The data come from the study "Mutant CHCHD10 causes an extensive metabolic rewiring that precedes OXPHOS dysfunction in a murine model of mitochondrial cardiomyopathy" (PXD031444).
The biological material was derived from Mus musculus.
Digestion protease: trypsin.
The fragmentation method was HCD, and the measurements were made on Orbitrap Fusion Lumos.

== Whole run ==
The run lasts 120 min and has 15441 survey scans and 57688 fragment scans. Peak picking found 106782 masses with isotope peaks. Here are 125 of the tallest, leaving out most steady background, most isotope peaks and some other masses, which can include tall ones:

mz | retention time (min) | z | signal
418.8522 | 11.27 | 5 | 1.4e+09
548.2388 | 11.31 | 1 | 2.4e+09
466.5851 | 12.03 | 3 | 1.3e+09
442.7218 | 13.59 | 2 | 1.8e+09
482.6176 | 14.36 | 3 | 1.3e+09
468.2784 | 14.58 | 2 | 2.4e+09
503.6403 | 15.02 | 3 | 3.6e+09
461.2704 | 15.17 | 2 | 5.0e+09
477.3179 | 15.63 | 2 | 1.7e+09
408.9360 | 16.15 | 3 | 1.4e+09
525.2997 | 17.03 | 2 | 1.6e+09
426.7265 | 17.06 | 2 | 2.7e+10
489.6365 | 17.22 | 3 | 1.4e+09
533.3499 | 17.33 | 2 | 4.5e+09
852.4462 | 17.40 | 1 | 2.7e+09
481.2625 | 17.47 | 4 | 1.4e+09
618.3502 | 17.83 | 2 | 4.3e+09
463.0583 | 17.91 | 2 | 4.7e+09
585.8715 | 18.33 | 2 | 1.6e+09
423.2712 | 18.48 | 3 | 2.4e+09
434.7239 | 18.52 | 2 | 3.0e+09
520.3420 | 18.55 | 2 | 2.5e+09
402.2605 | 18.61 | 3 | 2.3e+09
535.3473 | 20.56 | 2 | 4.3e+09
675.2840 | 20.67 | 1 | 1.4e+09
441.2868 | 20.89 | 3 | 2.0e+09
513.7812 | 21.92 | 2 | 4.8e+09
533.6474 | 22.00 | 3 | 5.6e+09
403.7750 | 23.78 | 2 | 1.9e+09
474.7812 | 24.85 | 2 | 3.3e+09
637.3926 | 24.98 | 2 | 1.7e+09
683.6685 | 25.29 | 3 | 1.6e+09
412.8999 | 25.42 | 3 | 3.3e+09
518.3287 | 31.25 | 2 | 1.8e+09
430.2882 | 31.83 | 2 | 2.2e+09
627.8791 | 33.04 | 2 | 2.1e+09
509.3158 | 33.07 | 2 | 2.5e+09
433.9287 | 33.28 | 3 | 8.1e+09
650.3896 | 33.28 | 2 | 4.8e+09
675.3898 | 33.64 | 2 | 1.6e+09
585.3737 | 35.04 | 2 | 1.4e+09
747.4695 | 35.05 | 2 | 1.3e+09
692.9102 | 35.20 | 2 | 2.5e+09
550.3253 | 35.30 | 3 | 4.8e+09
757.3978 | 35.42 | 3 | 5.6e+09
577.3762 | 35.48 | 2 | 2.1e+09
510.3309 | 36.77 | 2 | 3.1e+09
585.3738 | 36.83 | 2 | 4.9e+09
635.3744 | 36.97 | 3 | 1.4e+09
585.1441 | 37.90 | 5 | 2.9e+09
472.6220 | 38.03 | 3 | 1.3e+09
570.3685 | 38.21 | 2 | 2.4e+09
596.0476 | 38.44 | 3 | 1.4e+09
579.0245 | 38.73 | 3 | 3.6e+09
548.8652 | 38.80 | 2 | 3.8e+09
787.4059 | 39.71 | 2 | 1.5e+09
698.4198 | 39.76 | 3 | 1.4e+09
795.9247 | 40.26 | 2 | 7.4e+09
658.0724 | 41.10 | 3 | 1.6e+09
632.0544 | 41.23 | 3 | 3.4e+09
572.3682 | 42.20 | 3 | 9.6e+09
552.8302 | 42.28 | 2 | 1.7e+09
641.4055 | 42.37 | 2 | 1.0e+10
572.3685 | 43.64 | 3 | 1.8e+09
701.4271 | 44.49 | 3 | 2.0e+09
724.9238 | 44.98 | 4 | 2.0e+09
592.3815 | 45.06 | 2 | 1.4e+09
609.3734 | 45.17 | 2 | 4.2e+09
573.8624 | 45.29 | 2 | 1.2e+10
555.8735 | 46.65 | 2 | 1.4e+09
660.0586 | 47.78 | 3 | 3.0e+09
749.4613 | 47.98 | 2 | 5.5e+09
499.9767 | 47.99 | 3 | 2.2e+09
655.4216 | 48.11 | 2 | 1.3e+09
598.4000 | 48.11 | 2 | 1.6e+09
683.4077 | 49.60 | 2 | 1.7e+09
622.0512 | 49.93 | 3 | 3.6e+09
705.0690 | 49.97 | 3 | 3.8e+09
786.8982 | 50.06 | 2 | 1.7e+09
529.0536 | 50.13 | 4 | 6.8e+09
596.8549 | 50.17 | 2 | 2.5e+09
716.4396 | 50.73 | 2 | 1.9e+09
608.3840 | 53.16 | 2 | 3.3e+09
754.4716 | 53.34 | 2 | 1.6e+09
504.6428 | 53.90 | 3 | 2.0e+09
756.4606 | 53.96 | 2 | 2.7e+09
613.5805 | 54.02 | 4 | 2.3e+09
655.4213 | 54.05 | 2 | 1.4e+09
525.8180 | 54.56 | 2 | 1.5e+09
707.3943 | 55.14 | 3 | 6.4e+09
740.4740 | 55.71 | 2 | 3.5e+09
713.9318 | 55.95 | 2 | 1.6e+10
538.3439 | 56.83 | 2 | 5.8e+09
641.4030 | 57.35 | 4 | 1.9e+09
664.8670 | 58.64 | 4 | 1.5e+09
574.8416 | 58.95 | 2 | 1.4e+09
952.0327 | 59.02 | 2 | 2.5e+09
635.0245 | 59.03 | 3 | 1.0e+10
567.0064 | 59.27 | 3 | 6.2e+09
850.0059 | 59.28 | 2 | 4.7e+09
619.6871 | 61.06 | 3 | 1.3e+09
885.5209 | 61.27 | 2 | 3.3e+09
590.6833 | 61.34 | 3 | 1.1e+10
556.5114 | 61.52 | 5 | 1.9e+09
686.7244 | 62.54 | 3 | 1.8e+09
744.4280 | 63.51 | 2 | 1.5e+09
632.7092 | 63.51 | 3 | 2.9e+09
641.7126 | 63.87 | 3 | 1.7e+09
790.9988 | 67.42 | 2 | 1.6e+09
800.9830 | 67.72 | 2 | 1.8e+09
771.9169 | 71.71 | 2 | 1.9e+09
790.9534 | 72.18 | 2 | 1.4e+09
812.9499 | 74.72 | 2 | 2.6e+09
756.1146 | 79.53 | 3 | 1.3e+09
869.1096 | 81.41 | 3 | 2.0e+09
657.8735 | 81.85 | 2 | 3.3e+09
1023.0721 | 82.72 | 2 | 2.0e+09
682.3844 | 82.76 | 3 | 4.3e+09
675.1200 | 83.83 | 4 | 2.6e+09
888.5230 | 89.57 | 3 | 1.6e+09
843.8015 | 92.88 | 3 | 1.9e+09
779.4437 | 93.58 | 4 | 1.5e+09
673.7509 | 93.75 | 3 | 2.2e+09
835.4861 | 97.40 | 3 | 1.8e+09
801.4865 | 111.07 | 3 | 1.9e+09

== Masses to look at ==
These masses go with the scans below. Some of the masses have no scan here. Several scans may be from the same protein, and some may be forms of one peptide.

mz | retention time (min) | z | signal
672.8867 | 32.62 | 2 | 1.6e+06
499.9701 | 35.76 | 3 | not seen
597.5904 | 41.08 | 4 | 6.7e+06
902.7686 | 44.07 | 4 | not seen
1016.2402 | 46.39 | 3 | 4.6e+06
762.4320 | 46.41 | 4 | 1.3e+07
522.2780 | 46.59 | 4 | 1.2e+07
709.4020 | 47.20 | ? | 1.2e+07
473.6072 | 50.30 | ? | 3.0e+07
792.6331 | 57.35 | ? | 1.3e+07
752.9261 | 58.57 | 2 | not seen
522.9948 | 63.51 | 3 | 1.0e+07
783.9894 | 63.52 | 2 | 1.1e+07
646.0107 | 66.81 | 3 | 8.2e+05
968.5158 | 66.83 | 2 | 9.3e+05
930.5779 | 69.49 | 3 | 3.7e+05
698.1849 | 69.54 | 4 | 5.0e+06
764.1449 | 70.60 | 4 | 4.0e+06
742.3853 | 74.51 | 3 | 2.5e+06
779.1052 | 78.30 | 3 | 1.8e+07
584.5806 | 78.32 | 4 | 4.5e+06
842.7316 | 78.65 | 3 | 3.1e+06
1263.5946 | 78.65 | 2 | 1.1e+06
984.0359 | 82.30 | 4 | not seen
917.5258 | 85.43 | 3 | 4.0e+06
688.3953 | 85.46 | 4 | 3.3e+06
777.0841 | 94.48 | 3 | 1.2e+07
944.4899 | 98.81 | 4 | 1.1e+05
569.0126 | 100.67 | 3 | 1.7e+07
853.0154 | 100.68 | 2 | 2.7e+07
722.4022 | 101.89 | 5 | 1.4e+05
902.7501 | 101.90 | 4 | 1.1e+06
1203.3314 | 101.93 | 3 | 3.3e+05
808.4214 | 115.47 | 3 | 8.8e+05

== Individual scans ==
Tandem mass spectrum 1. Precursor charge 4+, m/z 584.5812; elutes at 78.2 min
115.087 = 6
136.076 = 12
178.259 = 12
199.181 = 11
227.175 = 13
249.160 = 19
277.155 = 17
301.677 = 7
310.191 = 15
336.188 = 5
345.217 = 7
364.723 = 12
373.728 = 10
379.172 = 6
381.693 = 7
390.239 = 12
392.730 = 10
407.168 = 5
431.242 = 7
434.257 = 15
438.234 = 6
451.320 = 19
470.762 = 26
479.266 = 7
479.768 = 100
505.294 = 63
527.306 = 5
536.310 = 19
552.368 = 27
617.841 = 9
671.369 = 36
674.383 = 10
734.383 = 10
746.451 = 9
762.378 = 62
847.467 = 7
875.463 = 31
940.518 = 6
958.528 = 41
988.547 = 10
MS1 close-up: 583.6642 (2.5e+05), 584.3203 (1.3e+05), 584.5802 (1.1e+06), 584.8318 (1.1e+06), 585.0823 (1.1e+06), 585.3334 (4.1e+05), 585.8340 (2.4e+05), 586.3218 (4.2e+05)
Possible peptides:
- [+304.2071]-EAPC[+57.0215]ILIYIPDGHTK[+304.2071], 0.99
Protein: Bifunctional glutamate/proline--tRNA ligase (Eprs1, Q8CGC7)
Peak identities: 136.076 [Y immonium], 199.181 [int IL-CO], 227.175 [int IL], 249.160 [int IY-CO], 277.155 [int IY], 345.217 [y3++], 364.723 [y4-H2O++], 373.728 [y4++], 390.239 [int LIY], 407.168 [int PDGH], 431.242 [y5++], 434.257 [b1], 451.320 [y1], 470.762 [y6-H2O++], 479.768 [y6++], 505.294 [b2], 527.306 [y7-H2O++], 536.310 [y7++], 552.368 [y2], 617.841 [y8++], 674.383 [y9++], 734.383 [a4], 746.451 [y4], 762.378 [b4], 847.467 [a5], 875.463 [b5], 940.518 [y6-H2O], 958.528 [y6], 988.547 [b6]

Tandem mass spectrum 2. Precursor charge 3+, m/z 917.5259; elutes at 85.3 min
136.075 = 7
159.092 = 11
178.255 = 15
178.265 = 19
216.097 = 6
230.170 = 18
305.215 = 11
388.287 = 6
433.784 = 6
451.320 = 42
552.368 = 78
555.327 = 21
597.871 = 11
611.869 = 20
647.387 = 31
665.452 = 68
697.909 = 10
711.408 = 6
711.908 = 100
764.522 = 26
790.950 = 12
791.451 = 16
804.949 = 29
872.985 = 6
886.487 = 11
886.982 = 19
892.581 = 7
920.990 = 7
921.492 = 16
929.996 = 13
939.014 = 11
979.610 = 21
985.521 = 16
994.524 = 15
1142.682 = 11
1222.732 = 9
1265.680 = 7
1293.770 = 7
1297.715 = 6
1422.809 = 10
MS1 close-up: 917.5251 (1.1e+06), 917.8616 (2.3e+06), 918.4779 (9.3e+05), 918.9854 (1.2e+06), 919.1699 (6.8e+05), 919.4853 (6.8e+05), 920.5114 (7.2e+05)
Possible peptides:
- [+304.2071]-K[+304.2071]EENLAEWYSQVITK[+304.2071], 0.99
Protein: Bifunctional glutamate/proline--tRNA ligase (Eprs1, Q8CGC7)
Peak identities: 136.075 [Y immonium], 159.092 [W immonium], 216.097 [int SQ], 305.215 [intact tag], 433.784 [b2++], 451.320 [y1], 552.368 [y2], 555.327 [b4++], 611.869 [b5++], 647.387 [b6++], 665.452 [y3], 711.908 [b7++], 764.522 [y4], 804.949 [b8++], 886.487 [b9++], 886.982 [b9++ isotope], 892.581 [y5], 920.990 [b10-H2O++], 921.492 [b10-NH3++], 929.996 [b10++], 979.610 [y6], 985.521 [b11-NH3++], 1142.682 [y7], 1222.732 [b5], 1293.770 [b6], 1422.809 [b7]

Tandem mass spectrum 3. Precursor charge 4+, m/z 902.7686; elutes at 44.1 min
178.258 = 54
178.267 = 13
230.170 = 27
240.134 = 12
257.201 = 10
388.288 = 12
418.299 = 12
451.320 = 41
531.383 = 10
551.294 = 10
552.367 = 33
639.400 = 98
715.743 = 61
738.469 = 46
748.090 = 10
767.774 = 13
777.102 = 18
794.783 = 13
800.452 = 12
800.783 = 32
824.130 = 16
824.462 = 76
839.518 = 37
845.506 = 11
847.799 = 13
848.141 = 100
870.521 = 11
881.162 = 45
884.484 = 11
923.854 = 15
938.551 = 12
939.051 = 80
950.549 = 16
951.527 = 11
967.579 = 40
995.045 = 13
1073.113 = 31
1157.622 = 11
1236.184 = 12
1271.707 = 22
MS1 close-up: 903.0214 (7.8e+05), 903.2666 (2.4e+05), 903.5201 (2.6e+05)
Possible peptides:
- [+304.2071]-EK[+304.2071]TGQEYK[+304.2071]PGNPSAAAVQTVSTK[+304.2071], 0.99
Protein: Bifunctional glutamate/proline--tRNA ligase (Eprs1, Q8CGC7)
Peak identities: 451.320 [y1], 552.367 [y2], 639.400 [y3], 715.743 [b11+++], 738.469 [y4], 748.090 [b12+++], 777.102 [b13+++], 800.783 [b14+++], 824.462 [b15+++], 839.518 [y5], 848.141 [b16+++], 881.162 [b17+++], 923.854 [b18+++], 939.051 [b8++], 950.549 [y6-NH3], 967.579 [y6], 1073.113 [b11++], 1236.184 [b15++], 1271.707 [b16++]

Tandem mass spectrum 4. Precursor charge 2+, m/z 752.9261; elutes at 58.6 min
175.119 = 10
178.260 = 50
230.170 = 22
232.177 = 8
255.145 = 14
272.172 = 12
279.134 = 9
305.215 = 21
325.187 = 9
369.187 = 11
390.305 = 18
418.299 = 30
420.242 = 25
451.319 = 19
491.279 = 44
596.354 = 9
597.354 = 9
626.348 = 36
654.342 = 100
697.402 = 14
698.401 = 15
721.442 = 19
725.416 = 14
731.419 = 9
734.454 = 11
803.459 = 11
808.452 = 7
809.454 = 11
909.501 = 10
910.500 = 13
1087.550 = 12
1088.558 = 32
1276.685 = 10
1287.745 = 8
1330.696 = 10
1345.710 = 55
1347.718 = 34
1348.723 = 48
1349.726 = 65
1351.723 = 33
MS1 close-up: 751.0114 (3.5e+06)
Possible peptides:
- [+304.2071]-IFNETPINPR, 0.99
Protein: Coatomer subunit gamma-2 (Copg2, Q9QXK3)
Peak identities: 175.119 [y1], 255.145 [y2-NH3], 272.172 [y2], 305.215 [intact tag], 369.187 [y3-NH3], 390.305 [a1], 418.299 [b1], 596.354 [y5], 697.402 [y6], 808.452 [b4], 909.501 [b5], 1087.550 [y9]

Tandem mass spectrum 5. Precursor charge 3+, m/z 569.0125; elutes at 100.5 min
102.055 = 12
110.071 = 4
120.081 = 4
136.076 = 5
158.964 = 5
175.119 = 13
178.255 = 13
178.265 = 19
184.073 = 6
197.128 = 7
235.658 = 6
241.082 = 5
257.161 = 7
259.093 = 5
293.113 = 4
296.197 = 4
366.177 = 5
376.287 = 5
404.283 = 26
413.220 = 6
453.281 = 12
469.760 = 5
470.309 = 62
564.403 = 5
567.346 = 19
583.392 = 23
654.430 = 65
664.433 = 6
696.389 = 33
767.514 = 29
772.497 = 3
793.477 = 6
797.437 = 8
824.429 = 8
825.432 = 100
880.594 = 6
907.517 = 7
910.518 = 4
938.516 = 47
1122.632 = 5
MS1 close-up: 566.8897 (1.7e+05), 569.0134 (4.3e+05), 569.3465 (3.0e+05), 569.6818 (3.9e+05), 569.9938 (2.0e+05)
Possible peptides:
- [+304.2071]-VYEELLAIPVVR, 0.99
Protein: Bifunctional glutamate/proline--tRNA ligase (Eprs1, Q8CGC7)
Peak identities: 102.055 [E immonium], 136.076 [Y immonium], 175.119 [y1], 197.128 [int PV], 235.658 [y4++], 241.082 [int EE-H2O], 257.161 [y2-NH3], 259.093 [int EE], 293.113 [int YE], 296.197 [int PVV], 376.287 [a1], 404.283 [b1], 453.281 [y4-NH3], 470.309 [y4], 567.346 [b2], 583.392 [y5], 654.430 [y6], 696.389 [b3], 767.514 [y7], 797.437 [a4], 825.432 [b4], 880.594 [y8], 910.518 [a5], 938.516 [b5], 1122.632 [b7]

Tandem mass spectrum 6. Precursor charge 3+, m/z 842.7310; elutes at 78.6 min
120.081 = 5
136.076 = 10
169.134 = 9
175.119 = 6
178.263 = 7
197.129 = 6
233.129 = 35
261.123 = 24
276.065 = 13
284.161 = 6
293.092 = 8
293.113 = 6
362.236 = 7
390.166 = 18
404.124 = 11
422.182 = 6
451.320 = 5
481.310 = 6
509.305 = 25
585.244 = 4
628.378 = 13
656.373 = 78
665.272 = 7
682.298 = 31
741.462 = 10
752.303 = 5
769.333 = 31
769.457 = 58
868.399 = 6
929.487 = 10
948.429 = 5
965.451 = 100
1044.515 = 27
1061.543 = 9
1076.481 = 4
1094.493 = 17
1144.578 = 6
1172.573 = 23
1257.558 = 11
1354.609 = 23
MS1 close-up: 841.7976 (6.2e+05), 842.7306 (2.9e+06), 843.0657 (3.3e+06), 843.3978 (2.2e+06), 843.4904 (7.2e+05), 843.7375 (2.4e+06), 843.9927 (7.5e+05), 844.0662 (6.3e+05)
Possible peptides:
- [+304.2071]-GFFIC[+57.0215]DQPYEPVSPYSC[+57.0215]R, 0.99
Protein: Bifunctional glutamate/proline--tRNA ligase (Eprs1, Q8CGC7)
Peak identities: 120.081 [F immonium], 136.076 [Y immonium], 169.134 [int PV-CO], 175.119 [y1], 197.129 [int PV], 233.129 [int PY-CO], 261.123 [int PY], 276.065 [int C[+57.0215]D], 284.161 [int PVS], 293.113 [int YE], 362.236 [b1], 390.166 [int PYE], 404.124 [int C[+57.0215]DQ], 422.182 [y3], 481.310 [a2], 509.305 [b2], 585.244 [y4], 628.378 [a3], 656.373 [b3], 665.272 [y5-NH3], 682.298 [y5], 741.462 [a4], 752.303 [y6-NH3], 769.333 [y6], 769.457 [b4], 868.399 [y7], 929.487 [b5], 948.429 [y8-NH3], 965.451 [y8], 1044.515 [b6], 1076.481 [y9-H2O], 1094.493 [y9], 1144.578 [a7], 1172.573 [b7], 1257.558 [y10], 1354.609 [y11]

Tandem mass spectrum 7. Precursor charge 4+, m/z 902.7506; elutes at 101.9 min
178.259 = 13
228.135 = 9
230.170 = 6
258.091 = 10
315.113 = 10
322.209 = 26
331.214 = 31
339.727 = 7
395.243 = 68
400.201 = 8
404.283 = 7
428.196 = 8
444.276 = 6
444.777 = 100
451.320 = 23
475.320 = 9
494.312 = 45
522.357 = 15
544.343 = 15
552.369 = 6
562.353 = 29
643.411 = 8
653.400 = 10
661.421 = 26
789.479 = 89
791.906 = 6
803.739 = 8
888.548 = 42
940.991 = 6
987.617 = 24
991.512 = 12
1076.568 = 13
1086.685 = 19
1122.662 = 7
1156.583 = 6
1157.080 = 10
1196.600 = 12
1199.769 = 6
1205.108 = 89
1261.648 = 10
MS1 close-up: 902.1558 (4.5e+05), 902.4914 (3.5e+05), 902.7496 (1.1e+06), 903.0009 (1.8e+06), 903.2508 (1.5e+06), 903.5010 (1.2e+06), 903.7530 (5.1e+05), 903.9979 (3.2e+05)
Possible peptides:
- [+304.2071]-VASVQVVVIPC[+57.0215]GITNALSEEDREALMAK[+304.2071], 0.99
Protein: Bifunctional glutamate/proline--tRNA ligase (Eprs1, Q8CGC7)
Peak identities: 228.135 [int VQ], 258.091 [int PC[+57.0215]], 315.113 [int PC[+57.0215]G], 404.283 [b1], 428.196 [int IPC[+57.0215]G], 451.320 [y1], 475.320 [b2], 522.357 [y2], 544.343 [b3-H2O], 562.353 [b3], 643.411 [b4-H2O], 653.400 [y3], 661.421 [b4], 789.479 [b5], 791.906 [y11++], 803.739 [y19+++], 888.548 [b6], 940.991 [y14++], 987.617 [b7], 991.512 [y15++], 1076.568 [y17++], 1086.685 [b8], 1122.662 [y7], 1156.583 [y18++], 1157.080 [y18++ isotope], 1196.600 [y19-NH3++], 1199.769 [b9], 1205.108 [y19++], 1261.648 [y20++]

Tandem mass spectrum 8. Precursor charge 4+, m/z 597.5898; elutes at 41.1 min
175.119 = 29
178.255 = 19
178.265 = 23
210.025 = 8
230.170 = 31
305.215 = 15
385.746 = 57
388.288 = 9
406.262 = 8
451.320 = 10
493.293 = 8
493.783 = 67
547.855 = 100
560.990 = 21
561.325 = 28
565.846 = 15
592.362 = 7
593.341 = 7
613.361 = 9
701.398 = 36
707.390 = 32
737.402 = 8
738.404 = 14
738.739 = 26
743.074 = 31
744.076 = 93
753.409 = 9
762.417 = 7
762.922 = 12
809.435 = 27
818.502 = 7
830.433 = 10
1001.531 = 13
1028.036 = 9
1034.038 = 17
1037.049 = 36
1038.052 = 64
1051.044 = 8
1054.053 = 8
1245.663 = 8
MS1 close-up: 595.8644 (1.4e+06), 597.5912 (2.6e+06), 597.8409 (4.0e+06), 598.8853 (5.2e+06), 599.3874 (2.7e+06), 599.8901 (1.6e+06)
Possible peptides:
- [+304.2071]-TSVDFK[+304.2071]DTDYK[+304.2071]R, 0.99
Protein: Cytosolic purine 5'-nucleotidase (Nt5c2, Q3V1L4)
Peak identities: 175.119 [y1], 305.215 [intact tag], 385.746 [y3++], 406.262 [b1], 493.293 [b2], 493.783 [y5++], 560.990 [y8+++], 561.325 [y8+++ isotope], 592.362 [b3], 701.398 [b7++], 707.390 [b4], 809.435 [b9++]

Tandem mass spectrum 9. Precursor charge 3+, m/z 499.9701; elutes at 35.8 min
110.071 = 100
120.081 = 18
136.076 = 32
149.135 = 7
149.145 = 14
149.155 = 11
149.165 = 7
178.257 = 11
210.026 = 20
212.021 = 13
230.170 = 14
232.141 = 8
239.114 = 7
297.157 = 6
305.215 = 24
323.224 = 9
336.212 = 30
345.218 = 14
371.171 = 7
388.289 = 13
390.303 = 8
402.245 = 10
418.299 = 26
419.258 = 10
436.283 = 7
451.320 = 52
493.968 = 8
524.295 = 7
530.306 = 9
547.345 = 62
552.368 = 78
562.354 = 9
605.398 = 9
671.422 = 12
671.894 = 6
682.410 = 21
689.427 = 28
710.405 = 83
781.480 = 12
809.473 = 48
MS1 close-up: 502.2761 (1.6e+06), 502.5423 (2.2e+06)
Possible peptides:
- [+304.2071]-IEYVHTK[+304.2071], 0.99
Protein: Casein kinase I isoform alpha (Csnk1a1, Q8BK63)
Peak identities: 110.071 [H immonium], 136.076 [Y immonium], 239.114 [int HT], 305.215 [intact tag], 336.212 [y3-H2O++], 345.218 [y3++], 390.303 [a1], 418.299 [b1], 451.320 [y1], 493.968 [precursor-H2O+++], 524.295 [b6++], 547.345 [b2], 552.368 [y2], 671.422 [y3-H2O], 682.410 [a3], 689.427 [y3], 710.405 [b3], 781.480 [a4], 809.473 [b4]

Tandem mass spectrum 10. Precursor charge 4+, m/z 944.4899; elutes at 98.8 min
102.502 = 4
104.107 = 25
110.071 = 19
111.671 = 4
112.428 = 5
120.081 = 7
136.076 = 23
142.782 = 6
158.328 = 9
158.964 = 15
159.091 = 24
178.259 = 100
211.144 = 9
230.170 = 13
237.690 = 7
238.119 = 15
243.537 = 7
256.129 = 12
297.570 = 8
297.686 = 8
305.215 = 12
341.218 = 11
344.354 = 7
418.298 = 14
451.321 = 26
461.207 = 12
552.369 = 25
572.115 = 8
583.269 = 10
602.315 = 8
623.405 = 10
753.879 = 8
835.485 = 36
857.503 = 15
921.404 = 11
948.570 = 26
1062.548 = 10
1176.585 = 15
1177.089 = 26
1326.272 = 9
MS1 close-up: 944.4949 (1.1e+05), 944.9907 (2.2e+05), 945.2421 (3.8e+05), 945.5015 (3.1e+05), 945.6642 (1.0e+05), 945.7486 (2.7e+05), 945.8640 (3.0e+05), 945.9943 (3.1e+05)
Possible peptides:
- [+304.2071]-IATTSGLYGTNLMEHTEIDHWLEFSATK[+304.2071] isolated at M+1, 0.85
Protein: Bifunctional glutamate/proline--tRNA ligase (Eprs1, Q8CGC7)
Peak identities: 110.071 [H immonium], 120.081 [F immonium], 136.076 [Y immonium], 159.091 [W immonium], 305.215 [intact tag], 418.298 [b1], 451.321 [y1], 552.369 [y2], 623.405 [y3], 835.485 [b6], 857.503 [y5], 948.570 [b7], 1176.585 [b19++], 1177.089 [b19++ isotope]

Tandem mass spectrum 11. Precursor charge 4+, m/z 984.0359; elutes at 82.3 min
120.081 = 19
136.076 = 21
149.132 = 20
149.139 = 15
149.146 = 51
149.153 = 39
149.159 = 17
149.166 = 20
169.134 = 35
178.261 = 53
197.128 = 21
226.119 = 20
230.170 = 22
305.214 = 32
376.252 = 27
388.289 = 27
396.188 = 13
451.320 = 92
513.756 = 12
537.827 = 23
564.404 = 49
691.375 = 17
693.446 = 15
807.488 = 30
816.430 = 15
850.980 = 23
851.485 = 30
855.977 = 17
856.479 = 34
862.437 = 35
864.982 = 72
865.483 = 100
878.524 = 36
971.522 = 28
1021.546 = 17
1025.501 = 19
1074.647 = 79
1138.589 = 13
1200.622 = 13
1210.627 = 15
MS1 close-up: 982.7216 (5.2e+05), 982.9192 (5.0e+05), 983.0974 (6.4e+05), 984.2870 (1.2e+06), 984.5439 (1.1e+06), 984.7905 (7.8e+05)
Possible peptides:
- [+304.2071]-AWEGNYLASK[+304.2071]PDTPQTSGTFVPVANELK[+304.2071], 0.90
Protein: Unconventional myosin-Id (Myo1d, Q5SYD0)
Peak identities: 120.081 [F immonium], 136.076 [Y immonium], 169.134 [int VP-CO], 197.128 [int VP], 226.119 [int PQ], 305.214 [intact tag], 376.252 [b1], 451.320 [y1], 537.827 [y7++], 564.404 [y2], 691.375 [b3], 693.446 [y3], 807.488 [y4], 855.977 [b10-H2O++], 856.479 [b10-H2O++ isotope], 862.437 [b5], 864.982 [b10++], 865.483 [b10++ isotope], 878.524 [y5], 1021.546 [b13++], 1025.501 [b6], 1074.647 [y7], 1138.589 [b7]

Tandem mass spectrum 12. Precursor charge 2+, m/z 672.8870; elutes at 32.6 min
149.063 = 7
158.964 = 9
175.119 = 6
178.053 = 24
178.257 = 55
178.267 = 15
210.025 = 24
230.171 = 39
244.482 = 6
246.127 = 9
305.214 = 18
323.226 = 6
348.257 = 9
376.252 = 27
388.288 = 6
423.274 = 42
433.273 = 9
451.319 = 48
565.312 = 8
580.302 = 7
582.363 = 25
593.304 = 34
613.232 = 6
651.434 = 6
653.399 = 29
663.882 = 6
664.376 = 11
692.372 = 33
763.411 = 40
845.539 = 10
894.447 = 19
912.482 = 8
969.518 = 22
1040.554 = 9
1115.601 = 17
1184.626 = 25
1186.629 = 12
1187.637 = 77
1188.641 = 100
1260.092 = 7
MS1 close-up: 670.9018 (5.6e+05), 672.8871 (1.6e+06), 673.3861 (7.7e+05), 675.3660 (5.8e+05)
Possible peptides:
- [+304.2071]-AGC[+57.0215]VAMK[+304.2071], 0.99
Protein: Macrophage mannose receptor 1 (Mrc1, Q61830)
Peak identities: 305.214 [intact tag], 348.257 [a1], 376.252 [b1], 433.273 [b2], 451.319 [y1], 565.312 [a3], 582.363 [y2], 593.304 [b3], 653.399 [y3], 663.882 [precursor-H2O++], 664.376 [precursor-NH3++], 692.372 [b4], 763.411 [b5], 894.447 [b6], 969.518 [y6]

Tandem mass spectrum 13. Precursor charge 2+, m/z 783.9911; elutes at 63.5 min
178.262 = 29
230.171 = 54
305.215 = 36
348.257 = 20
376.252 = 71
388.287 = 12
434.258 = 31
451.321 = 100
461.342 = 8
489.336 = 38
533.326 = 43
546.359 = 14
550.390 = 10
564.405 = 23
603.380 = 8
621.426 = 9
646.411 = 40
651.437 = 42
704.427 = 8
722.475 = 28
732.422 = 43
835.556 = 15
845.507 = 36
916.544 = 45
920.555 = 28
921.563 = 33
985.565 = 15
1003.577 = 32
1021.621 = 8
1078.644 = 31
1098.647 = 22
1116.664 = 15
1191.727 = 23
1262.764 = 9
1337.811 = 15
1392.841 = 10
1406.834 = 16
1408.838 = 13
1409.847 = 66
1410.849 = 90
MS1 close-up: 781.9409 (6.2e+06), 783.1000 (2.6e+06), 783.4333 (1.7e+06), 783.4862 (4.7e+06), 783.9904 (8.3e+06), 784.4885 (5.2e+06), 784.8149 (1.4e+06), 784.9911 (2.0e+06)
Possible peptides:
- [+304.2071]-AIGGELASIK[+304.2071], 0.99
Protein: Macrophage mannose receptor 1 (Mrc1, Q61830)
Peak identities: 305.215 [intact tag], 348.257 [a1], 376.252 [b1], 451.321 [y1], 461.342 [a2], 489.336 [b2], 546.359 [b3], 564.405 [y2], 603.380 [b4], 651.437 [y3], 704.427 [a5], 722.475 [y4], 732.422 [b5], 835.556 [y5], 845.507 [b6], 916.544 [b7], 985.565 [b8-H2O], 1003.577 [b8], 1021.621 [y7], 1078.644 [y8], 1098.647 [b9-H2O], 1116.664 [b9], 1191.727 [y9]

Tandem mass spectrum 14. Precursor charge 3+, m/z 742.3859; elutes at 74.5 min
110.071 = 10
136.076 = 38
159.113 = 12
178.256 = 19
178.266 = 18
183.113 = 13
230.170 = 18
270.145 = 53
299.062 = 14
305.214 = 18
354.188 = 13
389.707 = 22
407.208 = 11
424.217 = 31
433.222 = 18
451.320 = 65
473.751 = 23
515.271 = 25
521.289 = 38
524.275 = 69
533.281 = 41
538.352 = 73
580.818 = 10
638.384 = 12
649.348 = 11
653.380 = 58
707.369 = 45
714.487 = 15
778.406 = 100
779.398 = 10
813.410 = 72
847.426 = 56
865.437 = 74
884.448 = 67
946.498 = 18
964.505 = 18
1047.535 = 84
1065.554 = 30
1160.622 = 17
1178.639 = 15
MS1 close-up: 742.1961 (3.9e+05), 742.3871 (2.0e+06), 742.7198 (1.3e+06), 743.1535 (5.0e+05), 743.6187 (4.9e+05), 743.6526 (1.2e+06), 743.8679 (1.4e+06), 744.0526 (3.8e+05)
Possible peptides:
- [+304.2071]-TDWASVTLYAC[+57.0215]DSK[+304.2071], 0.99
Protein: Macrophage mannose receptor 1 (Mrc1, Q61830)
Peak identities: 136.076 [Y immonium], 305.214 [intact tag], 407.208 [y4++], 451.320 [y1], 521.289 [b2], 538.352 [y2], 653.380 [y3], 707.369 [b3], 778.406 [b4], 813.410 [y4], 847.426 [b5-H2O], 865.437 [b5], 884.448 [y5], 946.498 [b6-H2O], 964.505 [b6], 1047.535 [b7-H2O], 1065.554 [b7], 1160.622 [b8-H2O], 1178.639 [b8]

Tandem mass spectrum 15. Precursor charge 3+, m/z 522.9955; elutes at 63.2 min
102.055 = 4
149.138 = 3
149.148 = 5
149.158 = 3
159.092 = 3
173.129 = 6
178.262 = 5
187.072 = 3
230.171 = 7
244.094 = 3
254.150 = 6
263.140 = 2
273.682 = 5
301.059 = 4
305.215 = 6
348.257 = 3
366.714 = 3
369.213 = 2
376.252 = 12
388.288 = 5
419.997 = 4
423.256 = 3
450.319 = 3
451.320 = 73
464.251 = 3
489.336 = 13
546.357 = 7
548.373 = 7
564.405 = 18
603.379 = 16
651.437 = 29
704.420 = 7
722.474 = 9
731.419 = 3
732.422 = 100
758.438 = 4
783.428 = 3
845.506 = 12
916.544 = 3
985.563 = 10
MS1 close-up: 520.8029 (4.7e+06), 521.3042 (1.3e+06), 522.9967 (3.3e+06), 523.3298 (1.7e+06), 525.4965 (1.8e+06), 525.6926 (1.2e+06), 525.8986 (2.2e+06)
The same neutral mass as scan 13, in a different charge state and at about the same time. Recurring here: scan 13's b4, b5, b6, b7, y1, y2, y3 and y4.
Possible peptides:
- [+304.2071]-AIGGELASIK[+304.2071], 0.99
Protein: Macrophage mannose receptor 1 (Mrc1, Q61830)
Peak identities: 102.055 [E immonium], 187.072 [int GE], 244.094 [int GGE], 305.215 [intact tag], 348.257 [a1], 376.252 [b1], 451.320 [y1], 489.336 [b2], 546.357 [b3], 564.405 [y2], 603.379 [b4], 651.437 [y3], 722.474 [y4], 732.422 [b5], 845.506 [b6], 916.544 [b7], 985.563 [b8-H2O]

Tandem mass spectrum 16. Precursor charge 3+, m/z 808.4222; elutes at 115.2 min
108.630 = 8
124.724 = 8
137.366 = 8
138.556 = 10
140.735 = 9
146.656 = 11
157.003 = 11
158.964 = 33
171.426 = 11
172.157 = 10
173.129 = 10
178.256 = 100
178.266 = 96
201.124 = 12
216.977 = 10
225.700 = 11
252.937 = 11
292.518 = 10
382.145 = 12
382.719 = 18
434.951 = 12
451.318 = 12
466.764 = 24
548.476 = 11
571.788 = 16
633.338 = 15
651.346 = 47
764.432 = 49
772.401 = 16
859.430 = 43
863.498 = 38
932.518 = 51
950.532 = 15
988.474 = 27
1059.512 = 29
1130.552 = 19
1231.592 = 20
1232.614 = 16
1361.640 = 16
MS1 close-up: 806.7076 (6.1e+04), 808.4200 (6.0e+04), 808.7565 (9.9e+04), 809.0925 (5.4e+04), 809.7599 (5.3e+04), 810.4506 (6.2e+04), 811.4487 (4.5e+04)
Possible peptides:
- [+304.2071]-MGASLVSIETAAESSFLSYR, 0.99
Protein: Macrophage mannose receptor 1 (Mrc1, Q61830)
Peak identities: 173.129 [int SL-CO], 201.124 [int SL], 633.338 [b4-H2O], 651.346 [b4], 764.432 [b5], 772.401 [y6], 859.430 [y7], 863.498 [b6], 932.518 [b7-H2O], 950.532 [b7], 988.474 [y8], 1059.512 [y9], 1130.552 [y10], 1231.592 [y11]

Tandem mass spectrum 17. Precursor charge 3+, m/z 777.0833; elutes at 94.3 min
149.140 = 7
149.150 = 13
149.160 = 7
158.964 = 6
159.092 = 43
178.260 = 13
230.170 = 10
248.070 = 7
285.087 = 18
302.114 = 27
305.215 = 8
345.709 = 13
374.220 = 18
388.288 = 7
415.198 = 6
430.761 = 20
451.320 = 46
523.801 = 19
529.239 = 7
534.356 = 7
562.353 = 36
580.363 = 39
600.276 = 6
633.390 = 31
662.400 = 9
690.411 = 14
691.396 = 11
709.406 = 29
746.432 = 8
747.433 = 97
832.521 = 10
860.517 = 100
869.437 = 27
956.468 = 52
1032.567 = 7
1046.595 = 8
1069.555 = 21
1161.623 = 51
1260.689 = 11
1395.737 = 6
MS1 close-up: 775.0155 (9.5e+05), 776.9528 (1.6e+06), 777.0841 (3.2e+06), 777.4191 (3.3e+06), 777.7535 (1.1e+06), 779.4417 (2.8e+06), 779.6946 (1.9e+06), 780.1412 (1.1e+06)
Possible peptides:
- [+304.2071]-TGVAGGLWDVLSC[+57.0215]EEK[+304.2071], 0.99
Protein: Macrophage mannose receptor 1 (Mrc1, Q61830)
Peak identities: 159.092 [W immonium], 248.070 [int SC[+57.0215]], 302.114 [int WD], 305.215 [intact tag], 415.198 [int LWD], 451.320 [y1], 534.356 [a3], 562.353 [b3], 580.363 [y2], 633.390 [b4], 690.411 [b5], 691.396 [y3-H2O], 709.406 [y3], 747.433 [b6], 832.521 [a7], 860.517 [b7], 869.437 [y4], 956.468 [y5], 1046.595 [b8], 1069.555 [y6], 1161.623 [b9], 1260.689 [b10]

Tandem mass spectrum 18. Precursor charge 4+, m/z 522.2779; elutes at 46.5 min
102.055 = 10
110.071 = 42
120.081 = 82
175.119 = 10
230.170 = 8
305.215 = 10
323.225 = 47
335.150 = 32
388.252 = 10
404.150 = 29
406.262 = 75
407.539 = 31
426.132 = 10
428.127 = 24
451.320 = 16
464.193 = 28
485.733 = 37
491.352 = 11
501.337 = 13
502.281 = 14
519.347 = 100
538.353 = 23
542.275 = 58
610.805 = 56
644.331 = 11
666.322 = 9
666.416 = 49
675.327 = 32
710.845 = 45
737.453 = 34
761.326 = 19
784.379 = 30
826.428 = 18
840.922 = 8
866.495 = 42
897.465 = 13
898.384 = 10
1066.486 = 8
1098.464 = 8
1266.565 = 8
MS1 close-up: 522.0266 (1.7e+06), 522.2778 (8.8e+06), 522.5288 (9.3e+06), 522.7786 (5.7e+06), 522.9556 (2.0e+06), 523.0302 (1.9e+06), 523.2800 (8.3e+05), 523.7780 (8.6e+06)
Possible peptides:
- [+304.2071]-TIFM[+15.9949]GYLNMEDK[+304.2071], 0.65
Protein: Long-chain-fatty-acid--CoA ligase ACSBG1 (Acsbg1, Q99PU5), if the peptide is right
Peak identities: 102.055 [E immonium], 120.081 [F immonium], 305.215 [intact tag], 406.262 [b1], 451.320 [y1], 491.352 [a2], 501.337 [b2-H2O], 519.347 [b2], 666.416 [b3], 710.845 [y9++], 784.379 [y10++], 826.428 [y4], 840.922 [y11++]

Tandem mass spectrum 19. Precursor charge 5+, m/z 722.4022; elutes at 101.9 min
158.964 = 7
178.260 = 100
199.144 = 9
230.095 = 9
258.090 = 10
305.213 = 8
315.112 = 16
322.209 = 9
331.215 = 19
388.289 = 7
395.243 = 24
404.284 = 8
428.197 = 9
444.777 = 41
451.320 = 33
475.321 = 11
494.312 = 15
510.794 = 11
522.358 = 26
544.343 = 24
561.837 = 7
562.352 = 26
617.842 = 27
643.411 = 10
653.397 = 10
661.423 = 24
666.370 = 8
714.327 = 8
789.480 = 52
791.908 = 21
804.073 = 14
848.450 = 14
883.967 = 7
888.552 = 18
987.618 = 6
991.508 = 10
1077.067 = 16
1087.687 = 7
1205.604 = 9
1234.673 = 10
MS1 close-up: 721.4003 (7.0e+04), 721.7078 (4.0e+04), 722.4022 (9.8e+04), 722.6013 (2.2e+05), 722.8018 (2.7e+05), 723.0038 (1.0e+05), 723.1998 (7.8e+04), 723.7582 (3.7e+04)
The same neutral mass as scan 7, at another charge and at about the same time. Recurring here: scan 7's b5, b6, b7, y1, y2, y3, y11++ and y15++.
Possible peptides:
- [+304.2071]-VASVQVVVIPC[+57.0215]GITNALSEEDREALMAK[+304.2071], 0.99
Protein: Bifunctional glutamate/proline--tRNA ligase (Eprs1, Q8CGC7)
Peak identities: 199.144 [int VV], 230.095 [int PC[+57.0215]-CO], 258.090 [int PC[+57.0215]], 305.213 [intact tag], 315.112 [int PC[+57.0215]G], 404.284 [b1], 428.197 [int IPC[+57.0215]G], 451.320 [y1], 475.321 [b2], 522.358 [y2], 544.343 [b3-H2O], 561.837 [y7++], 562.352 [b3], 643.411 [b4-H2O], 653.397 [y3], 661.423 [b4], 789.480 [b5], 791.908 [y11++], 848.450 [y12++], 883.967 [y13++], 888.552 [b6], 987.618 [b7], 991.508 [y15++]

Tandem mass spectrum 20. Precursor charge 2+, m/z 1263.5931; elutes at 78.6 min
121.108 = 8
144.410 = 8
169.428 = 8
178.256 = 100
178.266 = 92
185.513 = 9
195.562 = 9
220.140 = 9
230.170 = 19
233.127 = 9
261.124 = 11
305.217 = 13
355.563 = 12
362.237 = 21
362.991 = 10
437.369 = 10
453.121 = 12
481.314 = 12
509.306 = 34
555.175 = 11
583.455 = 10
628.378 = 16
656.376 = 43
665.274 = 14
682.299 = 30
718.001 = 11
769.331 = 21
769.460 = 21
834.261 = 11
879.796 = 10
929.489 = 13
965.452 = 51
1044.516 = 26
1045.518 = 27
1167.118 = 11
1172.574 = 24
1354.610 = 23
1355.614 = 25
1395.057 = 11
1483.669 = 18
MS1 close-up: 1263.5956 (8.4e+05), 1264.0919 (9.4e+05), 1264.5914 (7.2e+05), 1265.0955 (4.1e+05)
Same neutral mass as scan 6, at another charge and at about the same time. Recurring here: scan 6's b4, b5, b6, b7, y5, y6, y8 and y11.
Possible peptides:
- [+304.2071]-GFFIC[+57.0215]DQPYEPVSPYSC[+57.0215]R, 0.99
Protein: Bifunctional glutamate/proline--tRNA ligase (Eprs1, Q8CGC7)
Peak identities: 233.127 [int PY-CO], 261.124 [int PY], 305.217 [intact tag], 362.237 [b1], 481.314 [a2], 509.306 [b2], 628.378 [a3], 656.376 [b3], 665.274 [y5-NH3], 682.299 [y5], 769.331 [y6], 769.460 [b4], 929.489 [b5], 965.452 [y8], 1044.516 [b6], 1045.518 [b6 isotope], 1172.574 [b7], 1354.610 [y11], 1355.614 [y11 isotope]

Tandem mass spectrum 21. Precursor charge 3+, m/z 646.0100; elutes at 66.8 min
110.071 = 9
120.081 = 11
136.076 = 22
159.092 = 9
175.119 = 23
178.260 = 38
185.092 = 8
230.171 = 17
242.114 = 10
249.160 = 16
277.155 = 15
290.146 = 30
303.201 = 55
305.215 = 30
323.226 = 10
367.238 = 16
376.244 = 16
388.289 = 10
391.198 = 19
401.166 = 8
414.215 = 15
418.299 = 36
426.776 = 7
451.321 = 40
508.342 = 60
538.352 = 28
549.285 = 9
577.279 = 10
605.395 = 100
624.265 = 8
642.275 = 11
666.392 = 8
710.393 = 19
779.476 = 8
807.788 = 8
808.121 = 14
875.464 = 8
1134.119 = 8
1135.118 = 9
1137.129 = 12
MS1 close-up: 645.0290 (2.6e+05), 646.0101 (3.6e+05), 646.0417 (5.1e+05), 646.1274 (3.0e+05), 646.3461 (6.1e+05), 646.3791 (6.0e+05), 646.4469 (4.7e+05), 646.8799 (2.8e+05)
Possible peptides:
- YLNWLPGSPSSEPGK[+304.2071], 0.90
Protein: Macrophage mannose receptor 1 (Mrc1, Q61830)
Peak identities: 136.076 [Y immonium], 159.092 [W immonium], 185.092 [int SP], 242.114 [int PGS], 249.160 [a2], 277.155 [b2], 303.201 [y3++], 305.215 [intact tag], 391.198 [b3], 401.166 [int PSSE], 414.215 [int LNW], 451.321 [y1], 508.342 [y2], 549.285 [a4], 577.279 [b4], 605.395 [y3]

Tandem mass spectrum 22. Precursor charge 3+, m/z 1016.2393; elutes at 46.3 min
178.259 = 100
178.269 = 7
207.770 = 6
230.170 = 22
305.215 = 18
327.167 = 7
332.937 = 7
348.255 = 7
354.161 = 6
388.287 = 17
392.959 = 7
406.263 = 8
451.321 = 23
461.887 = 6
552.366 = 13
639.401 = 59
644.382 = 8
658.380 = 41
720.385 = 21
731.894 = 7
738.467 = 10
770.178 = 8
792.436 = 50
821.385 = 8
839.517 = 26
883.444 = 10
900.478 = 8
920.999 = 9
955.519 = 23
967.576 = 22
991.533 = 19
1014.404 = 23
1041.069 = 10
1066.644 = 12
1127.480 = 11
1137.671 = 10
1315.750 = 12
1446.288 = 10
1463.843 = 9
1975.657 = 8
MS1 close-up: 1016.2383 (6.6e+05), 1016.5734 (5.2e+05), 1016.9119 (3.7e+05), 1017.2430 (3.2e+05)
Relative to scan 3, the neutral mass is about 561.35 Da lighter. Recurring here: that scan's y1, y2, y3, y4, y5 and y6. Moved by the same mass, divided by the ion's charge: scan 3's b8++ to 658.380 (b6++ here), b11++ to 792.436 (b9++ here), b15++ to 955.519 (b13++ here).
Possible peptides:
- [+304.2071]-TGQEYK[+304.2071]PGNPSAAAVQTVSTK[+304.2071], 0.99
Protein: Bifunctional glutamate/proline--tRNA ligase (Eprs1, Q8CGC7)
Peak identities: 305.215 [intact tag], 327.167 [int PSAA], 406.263 [b1], 451.321 [y1], 552.366 [y2], 639.401 [y3], 658.380 [b6++], 720.385 [b4], 738.467 [y4], 792.436 [b9++], 839.517 [y5], 883.444 [b5], 955.519 [b13++], 967.576 [y6], 1066.644 [y7], 1137.671 [y8], 1315.750 [b6], 1463.843 [y12]

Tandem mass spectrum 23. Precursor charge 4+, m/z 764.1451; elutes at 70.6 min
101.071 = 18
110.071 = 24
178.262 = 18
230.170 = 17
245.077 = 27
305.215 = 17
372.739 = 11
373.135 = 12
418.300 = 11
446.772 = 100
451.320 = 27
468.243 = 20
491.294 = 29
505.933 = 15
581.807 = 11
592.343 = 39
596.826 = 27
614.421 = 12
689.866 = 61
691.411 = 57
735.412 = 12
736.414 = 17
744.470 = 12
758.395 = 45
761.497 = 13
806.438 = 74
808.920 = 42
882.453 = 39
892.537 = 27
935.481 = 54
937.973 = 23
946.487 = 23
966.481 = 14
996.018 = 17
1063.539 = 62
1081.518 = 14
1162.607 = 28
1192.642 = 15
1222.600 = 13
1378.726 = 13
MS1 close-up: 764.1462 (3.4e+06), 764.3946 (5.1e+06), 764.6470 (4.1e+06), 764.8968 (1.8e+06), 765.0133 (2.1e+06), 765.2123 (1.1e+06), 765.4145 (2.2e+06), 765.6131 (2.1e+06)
Possible peptides:
- [+304.2071]-WTVDEQVQFTHWNADMPGRK[+304.2071], 0.99
Protein: Macrophage mannose receptor 1 (Mrc1, Q61830)
Peak identities: 101.071 [Q immonium], 110.071 [H immonium], 245.077 [int DE], 305.215 [intact tag], 372.739 [y4-NH3++], 373.135 [int DEQ], 446.772 [y5++], 451.320 [y1], 491.294 [b1], 505.933 [y10+++], 592.343 [b2], 596.826 [y8++], 689.866 [y9++], 691.411 [b3], 744.470 [y4-NH3], 758.395 [y10++], 761.497 [y4], 806.438 [b4], 808.920 [y11++], 882.453 [y12++], 892.537 [y5], 935.481 [b5], 937.973 [y13-NH3++], 946.487 [y13++], 996.018 [y14++], 1063.539 [b6], 1081.518 [b15++], 1162.607 [b7], 1192.642 [y8], 1222.600 [y18-H2O++], 1378.726 [y9]

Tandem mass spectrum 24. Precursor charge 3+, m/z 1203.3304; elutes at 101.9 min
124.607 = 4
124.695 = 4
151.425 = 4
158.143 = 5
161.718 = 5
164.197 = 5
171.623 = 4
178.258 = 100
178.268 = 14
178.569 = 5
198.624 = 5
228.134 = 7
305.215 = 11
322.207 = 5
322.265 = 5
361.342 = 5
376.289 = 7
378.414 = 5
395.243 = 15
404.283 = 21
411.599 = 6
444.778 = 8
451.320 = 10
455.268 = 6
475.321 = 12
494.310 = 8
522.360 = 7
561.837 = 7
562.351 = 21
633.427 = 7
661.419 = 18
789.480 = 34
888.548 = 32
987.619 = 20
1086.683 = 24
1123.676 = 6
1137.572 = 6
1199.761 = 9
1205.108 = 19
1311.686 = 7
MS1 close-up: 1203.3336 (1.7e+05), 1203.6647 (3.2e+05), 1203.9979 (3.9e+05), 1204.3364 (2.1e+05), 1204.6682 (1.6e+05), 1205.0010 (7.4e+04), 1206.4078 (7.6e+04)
The same neutral mass as scan 7, at another charge and at about the same time. Shared peaks include scan 7's b5, b6, b7, b8, b9, y1, y2 and y19++.
Possible peptides:
- [+304.2071]-VASVQVVVIPC[+57.0215]GITNALSEEDREALMAK[+304.2071], 0.90
Protein: Bifunctional glutamate/proline--tRNA ligase (Eprs1, Q8CGC7)
Peak identities: 228.134 [int VQ], 305.215 [intact tag], 376.289 [a1], 404.283 [b1], 451.320 [y1], 475.321 [b2], 522.360 [y2], 561.837 [y7++], 562.351 [b3], 633.427 [a4], 661.419 [b4], 789.480 [b5], 888.548 [b6], 987.619 [b7], 1086.683 [b8], 1199.761 [b9], 1205.108 [y19++]

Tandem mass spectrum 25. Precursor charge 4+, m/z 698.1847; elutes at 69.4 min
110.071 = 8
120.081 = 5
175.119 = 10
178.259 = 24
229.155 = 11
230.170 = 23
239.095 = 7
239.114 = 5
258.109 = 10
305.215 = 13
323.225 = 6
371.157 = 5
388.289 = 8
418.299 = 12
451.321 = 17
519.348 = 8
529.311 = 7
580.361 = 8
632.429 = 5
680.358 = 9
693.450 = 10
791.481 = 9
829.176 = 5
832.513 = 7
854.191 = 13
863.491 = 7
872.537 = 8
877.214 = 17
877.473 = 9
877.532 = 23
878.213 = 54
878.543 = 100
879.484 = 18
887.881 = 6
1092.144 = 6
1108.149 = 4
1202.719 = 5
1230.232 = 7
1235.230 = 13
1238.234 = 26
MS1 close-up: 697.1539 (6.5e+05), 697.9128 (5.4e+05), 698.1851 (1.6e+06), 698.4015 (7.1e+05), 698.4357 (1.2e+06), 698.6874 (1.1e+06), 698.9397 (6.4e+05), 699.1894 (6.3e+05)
Possible peptides:
- [+304.2071]-LTIAEK[+304.2071]EAEAK[+304.2071]LEK[+304.2071], 0.90
Protein: Bifunctional glutamate/proline--tRNA ligase (Eprs1, Q8CGC7)
Peak identities: 305.215 [intact tag], 418.299 [b1], 451.321 [y1], 519.348 [b2], 580.361 [y2], 632.429 [b3], 693.450 [y3], 791.481 [y13+++], 832.513 [b5]

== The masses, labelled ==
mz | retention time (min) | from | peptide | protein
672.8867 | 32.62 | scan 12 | [+304.2071]-AGC[+57.0215]VAMK[+304.2071] | Mrc1
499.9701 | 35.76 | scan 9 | [+304.2071]-IEYVHTK[+304.2071] | Csnk1a1
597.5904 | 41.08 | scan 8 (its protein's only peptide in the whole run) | [+304.2071]-TSVDFK[+304.2071]DTDYK[+304.2071]R | Nt5c2 (rests on one peptide)
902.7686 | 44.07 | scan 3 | [+304.2071]-EK[+304.2071]TGQEYK[+304.2071]PGNPSAAAVQTVSTK[+304.2071] | Eprs1
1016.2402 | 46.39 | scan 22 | [+304.2071]-TGQEYK[+304.2071]PGNPSAAAVQTVSTK[+304.2071] | Eprs1
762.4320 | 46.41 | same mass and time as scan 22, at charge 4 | [+304.2071]-TGQEYK[+304.2071]PGNPSAAAVQTVSTK[+304.2071] | Eprs1
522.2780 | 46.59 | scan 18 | [+304.2071]-TIFM[+15.9949]GYLNMEDK[+304.2071] (uncertain) | Acsbg1, if the peptide is right
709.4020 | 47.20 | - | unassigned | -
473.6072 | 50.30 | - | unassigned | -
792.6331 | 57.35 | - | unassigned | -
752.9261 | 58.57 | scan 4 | [+304.2071]-IFNETPINPR | Copg2
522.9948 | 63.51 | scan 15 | [+304.2071]-AIGGELASIK[+304.2071] | Mrc1
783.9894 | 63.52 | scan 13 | [+304.2071]-AIGGELASIK[+304.2071] | Mrc1
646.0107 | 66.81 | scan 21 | YLNWLPGSPSSEPGK[+304.2071] | Mrc1
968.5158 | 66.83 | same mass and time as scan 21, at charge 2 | YLNWLPGSPSSEPGK[+304.2071] | Mrc1
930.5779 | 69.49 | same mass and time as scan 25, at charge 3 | [+304.2071]-LTIAEK[+304.2071]EAEAK[+304.2071]LEK[+304.2071] | Eprs1
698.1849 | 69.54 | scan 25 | [+304.2071]-LTIAEK[+304.2071]EAEAK[+304.2071]LEK[+304.2071] | Eprs1
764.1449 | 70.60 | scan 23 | [+304.2071]-WTVDEQVQFTHWNADMPGRK[+304.2071] | Mrc1
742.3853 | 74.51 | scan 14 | [+304.2071]-TDWASVTLYAC[+57.0215]DSK[+304.2071] | Mrc1
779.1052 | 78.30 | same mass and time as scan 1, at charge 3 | [+304.2071]-EAPC[+57.0215]ILIYIPDGHTK[+304.2071] | Eprs1
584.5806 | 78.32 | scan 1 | [+304.2071]-EAPC[+57.0215]ILIYIPDGHTK[+304.2071] | Eprs1
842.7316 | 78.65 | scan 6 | [+304.2071]-GFFIC[+57.0215]DQPYEPVSPYSC[+57.0215]R | Eprs1
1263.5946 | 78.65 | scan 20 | [+304.2071]-GFFIC[+57.0215]DQPYEPVSPYSC[+57.0215]R | Eprs1
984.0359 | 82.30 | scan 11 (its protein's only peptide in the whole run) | [+304.2071]-AWEGNYLASK[+304.2071]PDTPQTSGTFVPVANELK[+304.2071] | Myo1d (rests on one peptide)
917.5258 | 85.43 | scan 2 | [+304.2071]-K[+304.2071]EENLAEWYSQVITK[+304.2071] | Eprs1
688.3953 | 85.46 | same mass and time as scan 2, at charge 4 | [+304.2071]-K[+304.2071]EENLAEWYSQVITK[+304.2071] | Eprs1
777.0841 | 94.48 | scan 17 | [+304.2071]-TGVAGGLWDVLSC[+57.0215]EEK[+304.2071] | Mrc1
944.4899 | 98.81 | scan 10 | [+304.2071]-IATTSGLYGTNLMEHTEIDHWLEFSATK[+304.2071] isolated at M+1 | Eprs1
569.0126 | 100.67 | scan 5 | [+304.2071]-VYEELLAIPVVR | Eprs1
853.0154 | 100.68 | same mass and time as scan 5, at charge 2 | [+304.2071]-VYEELLAIPVVR | Eprs1
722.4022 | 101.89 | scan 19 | [+304.2071]-VASVQVVVIPC[+57.0215]GITNALSEEDREALMAK[+304.2071] | Eprs1
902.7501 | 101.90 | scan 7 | [+304.2071]-VASVQVVVIPC[+57.0215]GITNALSEEDREALMAK[+304.2071] | Eprs1
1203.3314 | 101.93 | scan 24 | [+304.2071]-VASVQVVVIPC[+57.0215]GITNALSEEDREALMAK[+304.2071] | Eprs1
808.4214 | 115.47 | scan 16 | [+304.2071]-MGASLVSIETAAESSFLSYR | Mrc1

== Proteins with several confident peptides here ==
- Scans 1, 2, 3, 5, 6, 7, 10, 19, 20, 22, 24 and 25: 9 peptides of Bifunctional glutamate/proline--tRNA ligase (Eprs1, Q8CGC7). These scans cover residues 61-88, 676-708, 793-815, 1020-1034, 1196-1207, 1299-1326 and 1390-1403 of its 1512 residues.
- Scans 12, 13, 14, 15, 16, 17, 21 and 23: 7 peptides of Macrophage mannose receptor 1 (Mrc1, Q61830). These scans cover residues 81-94, 300-314, 578-620, 682-691 and 1265-1284 of its 1456 residues.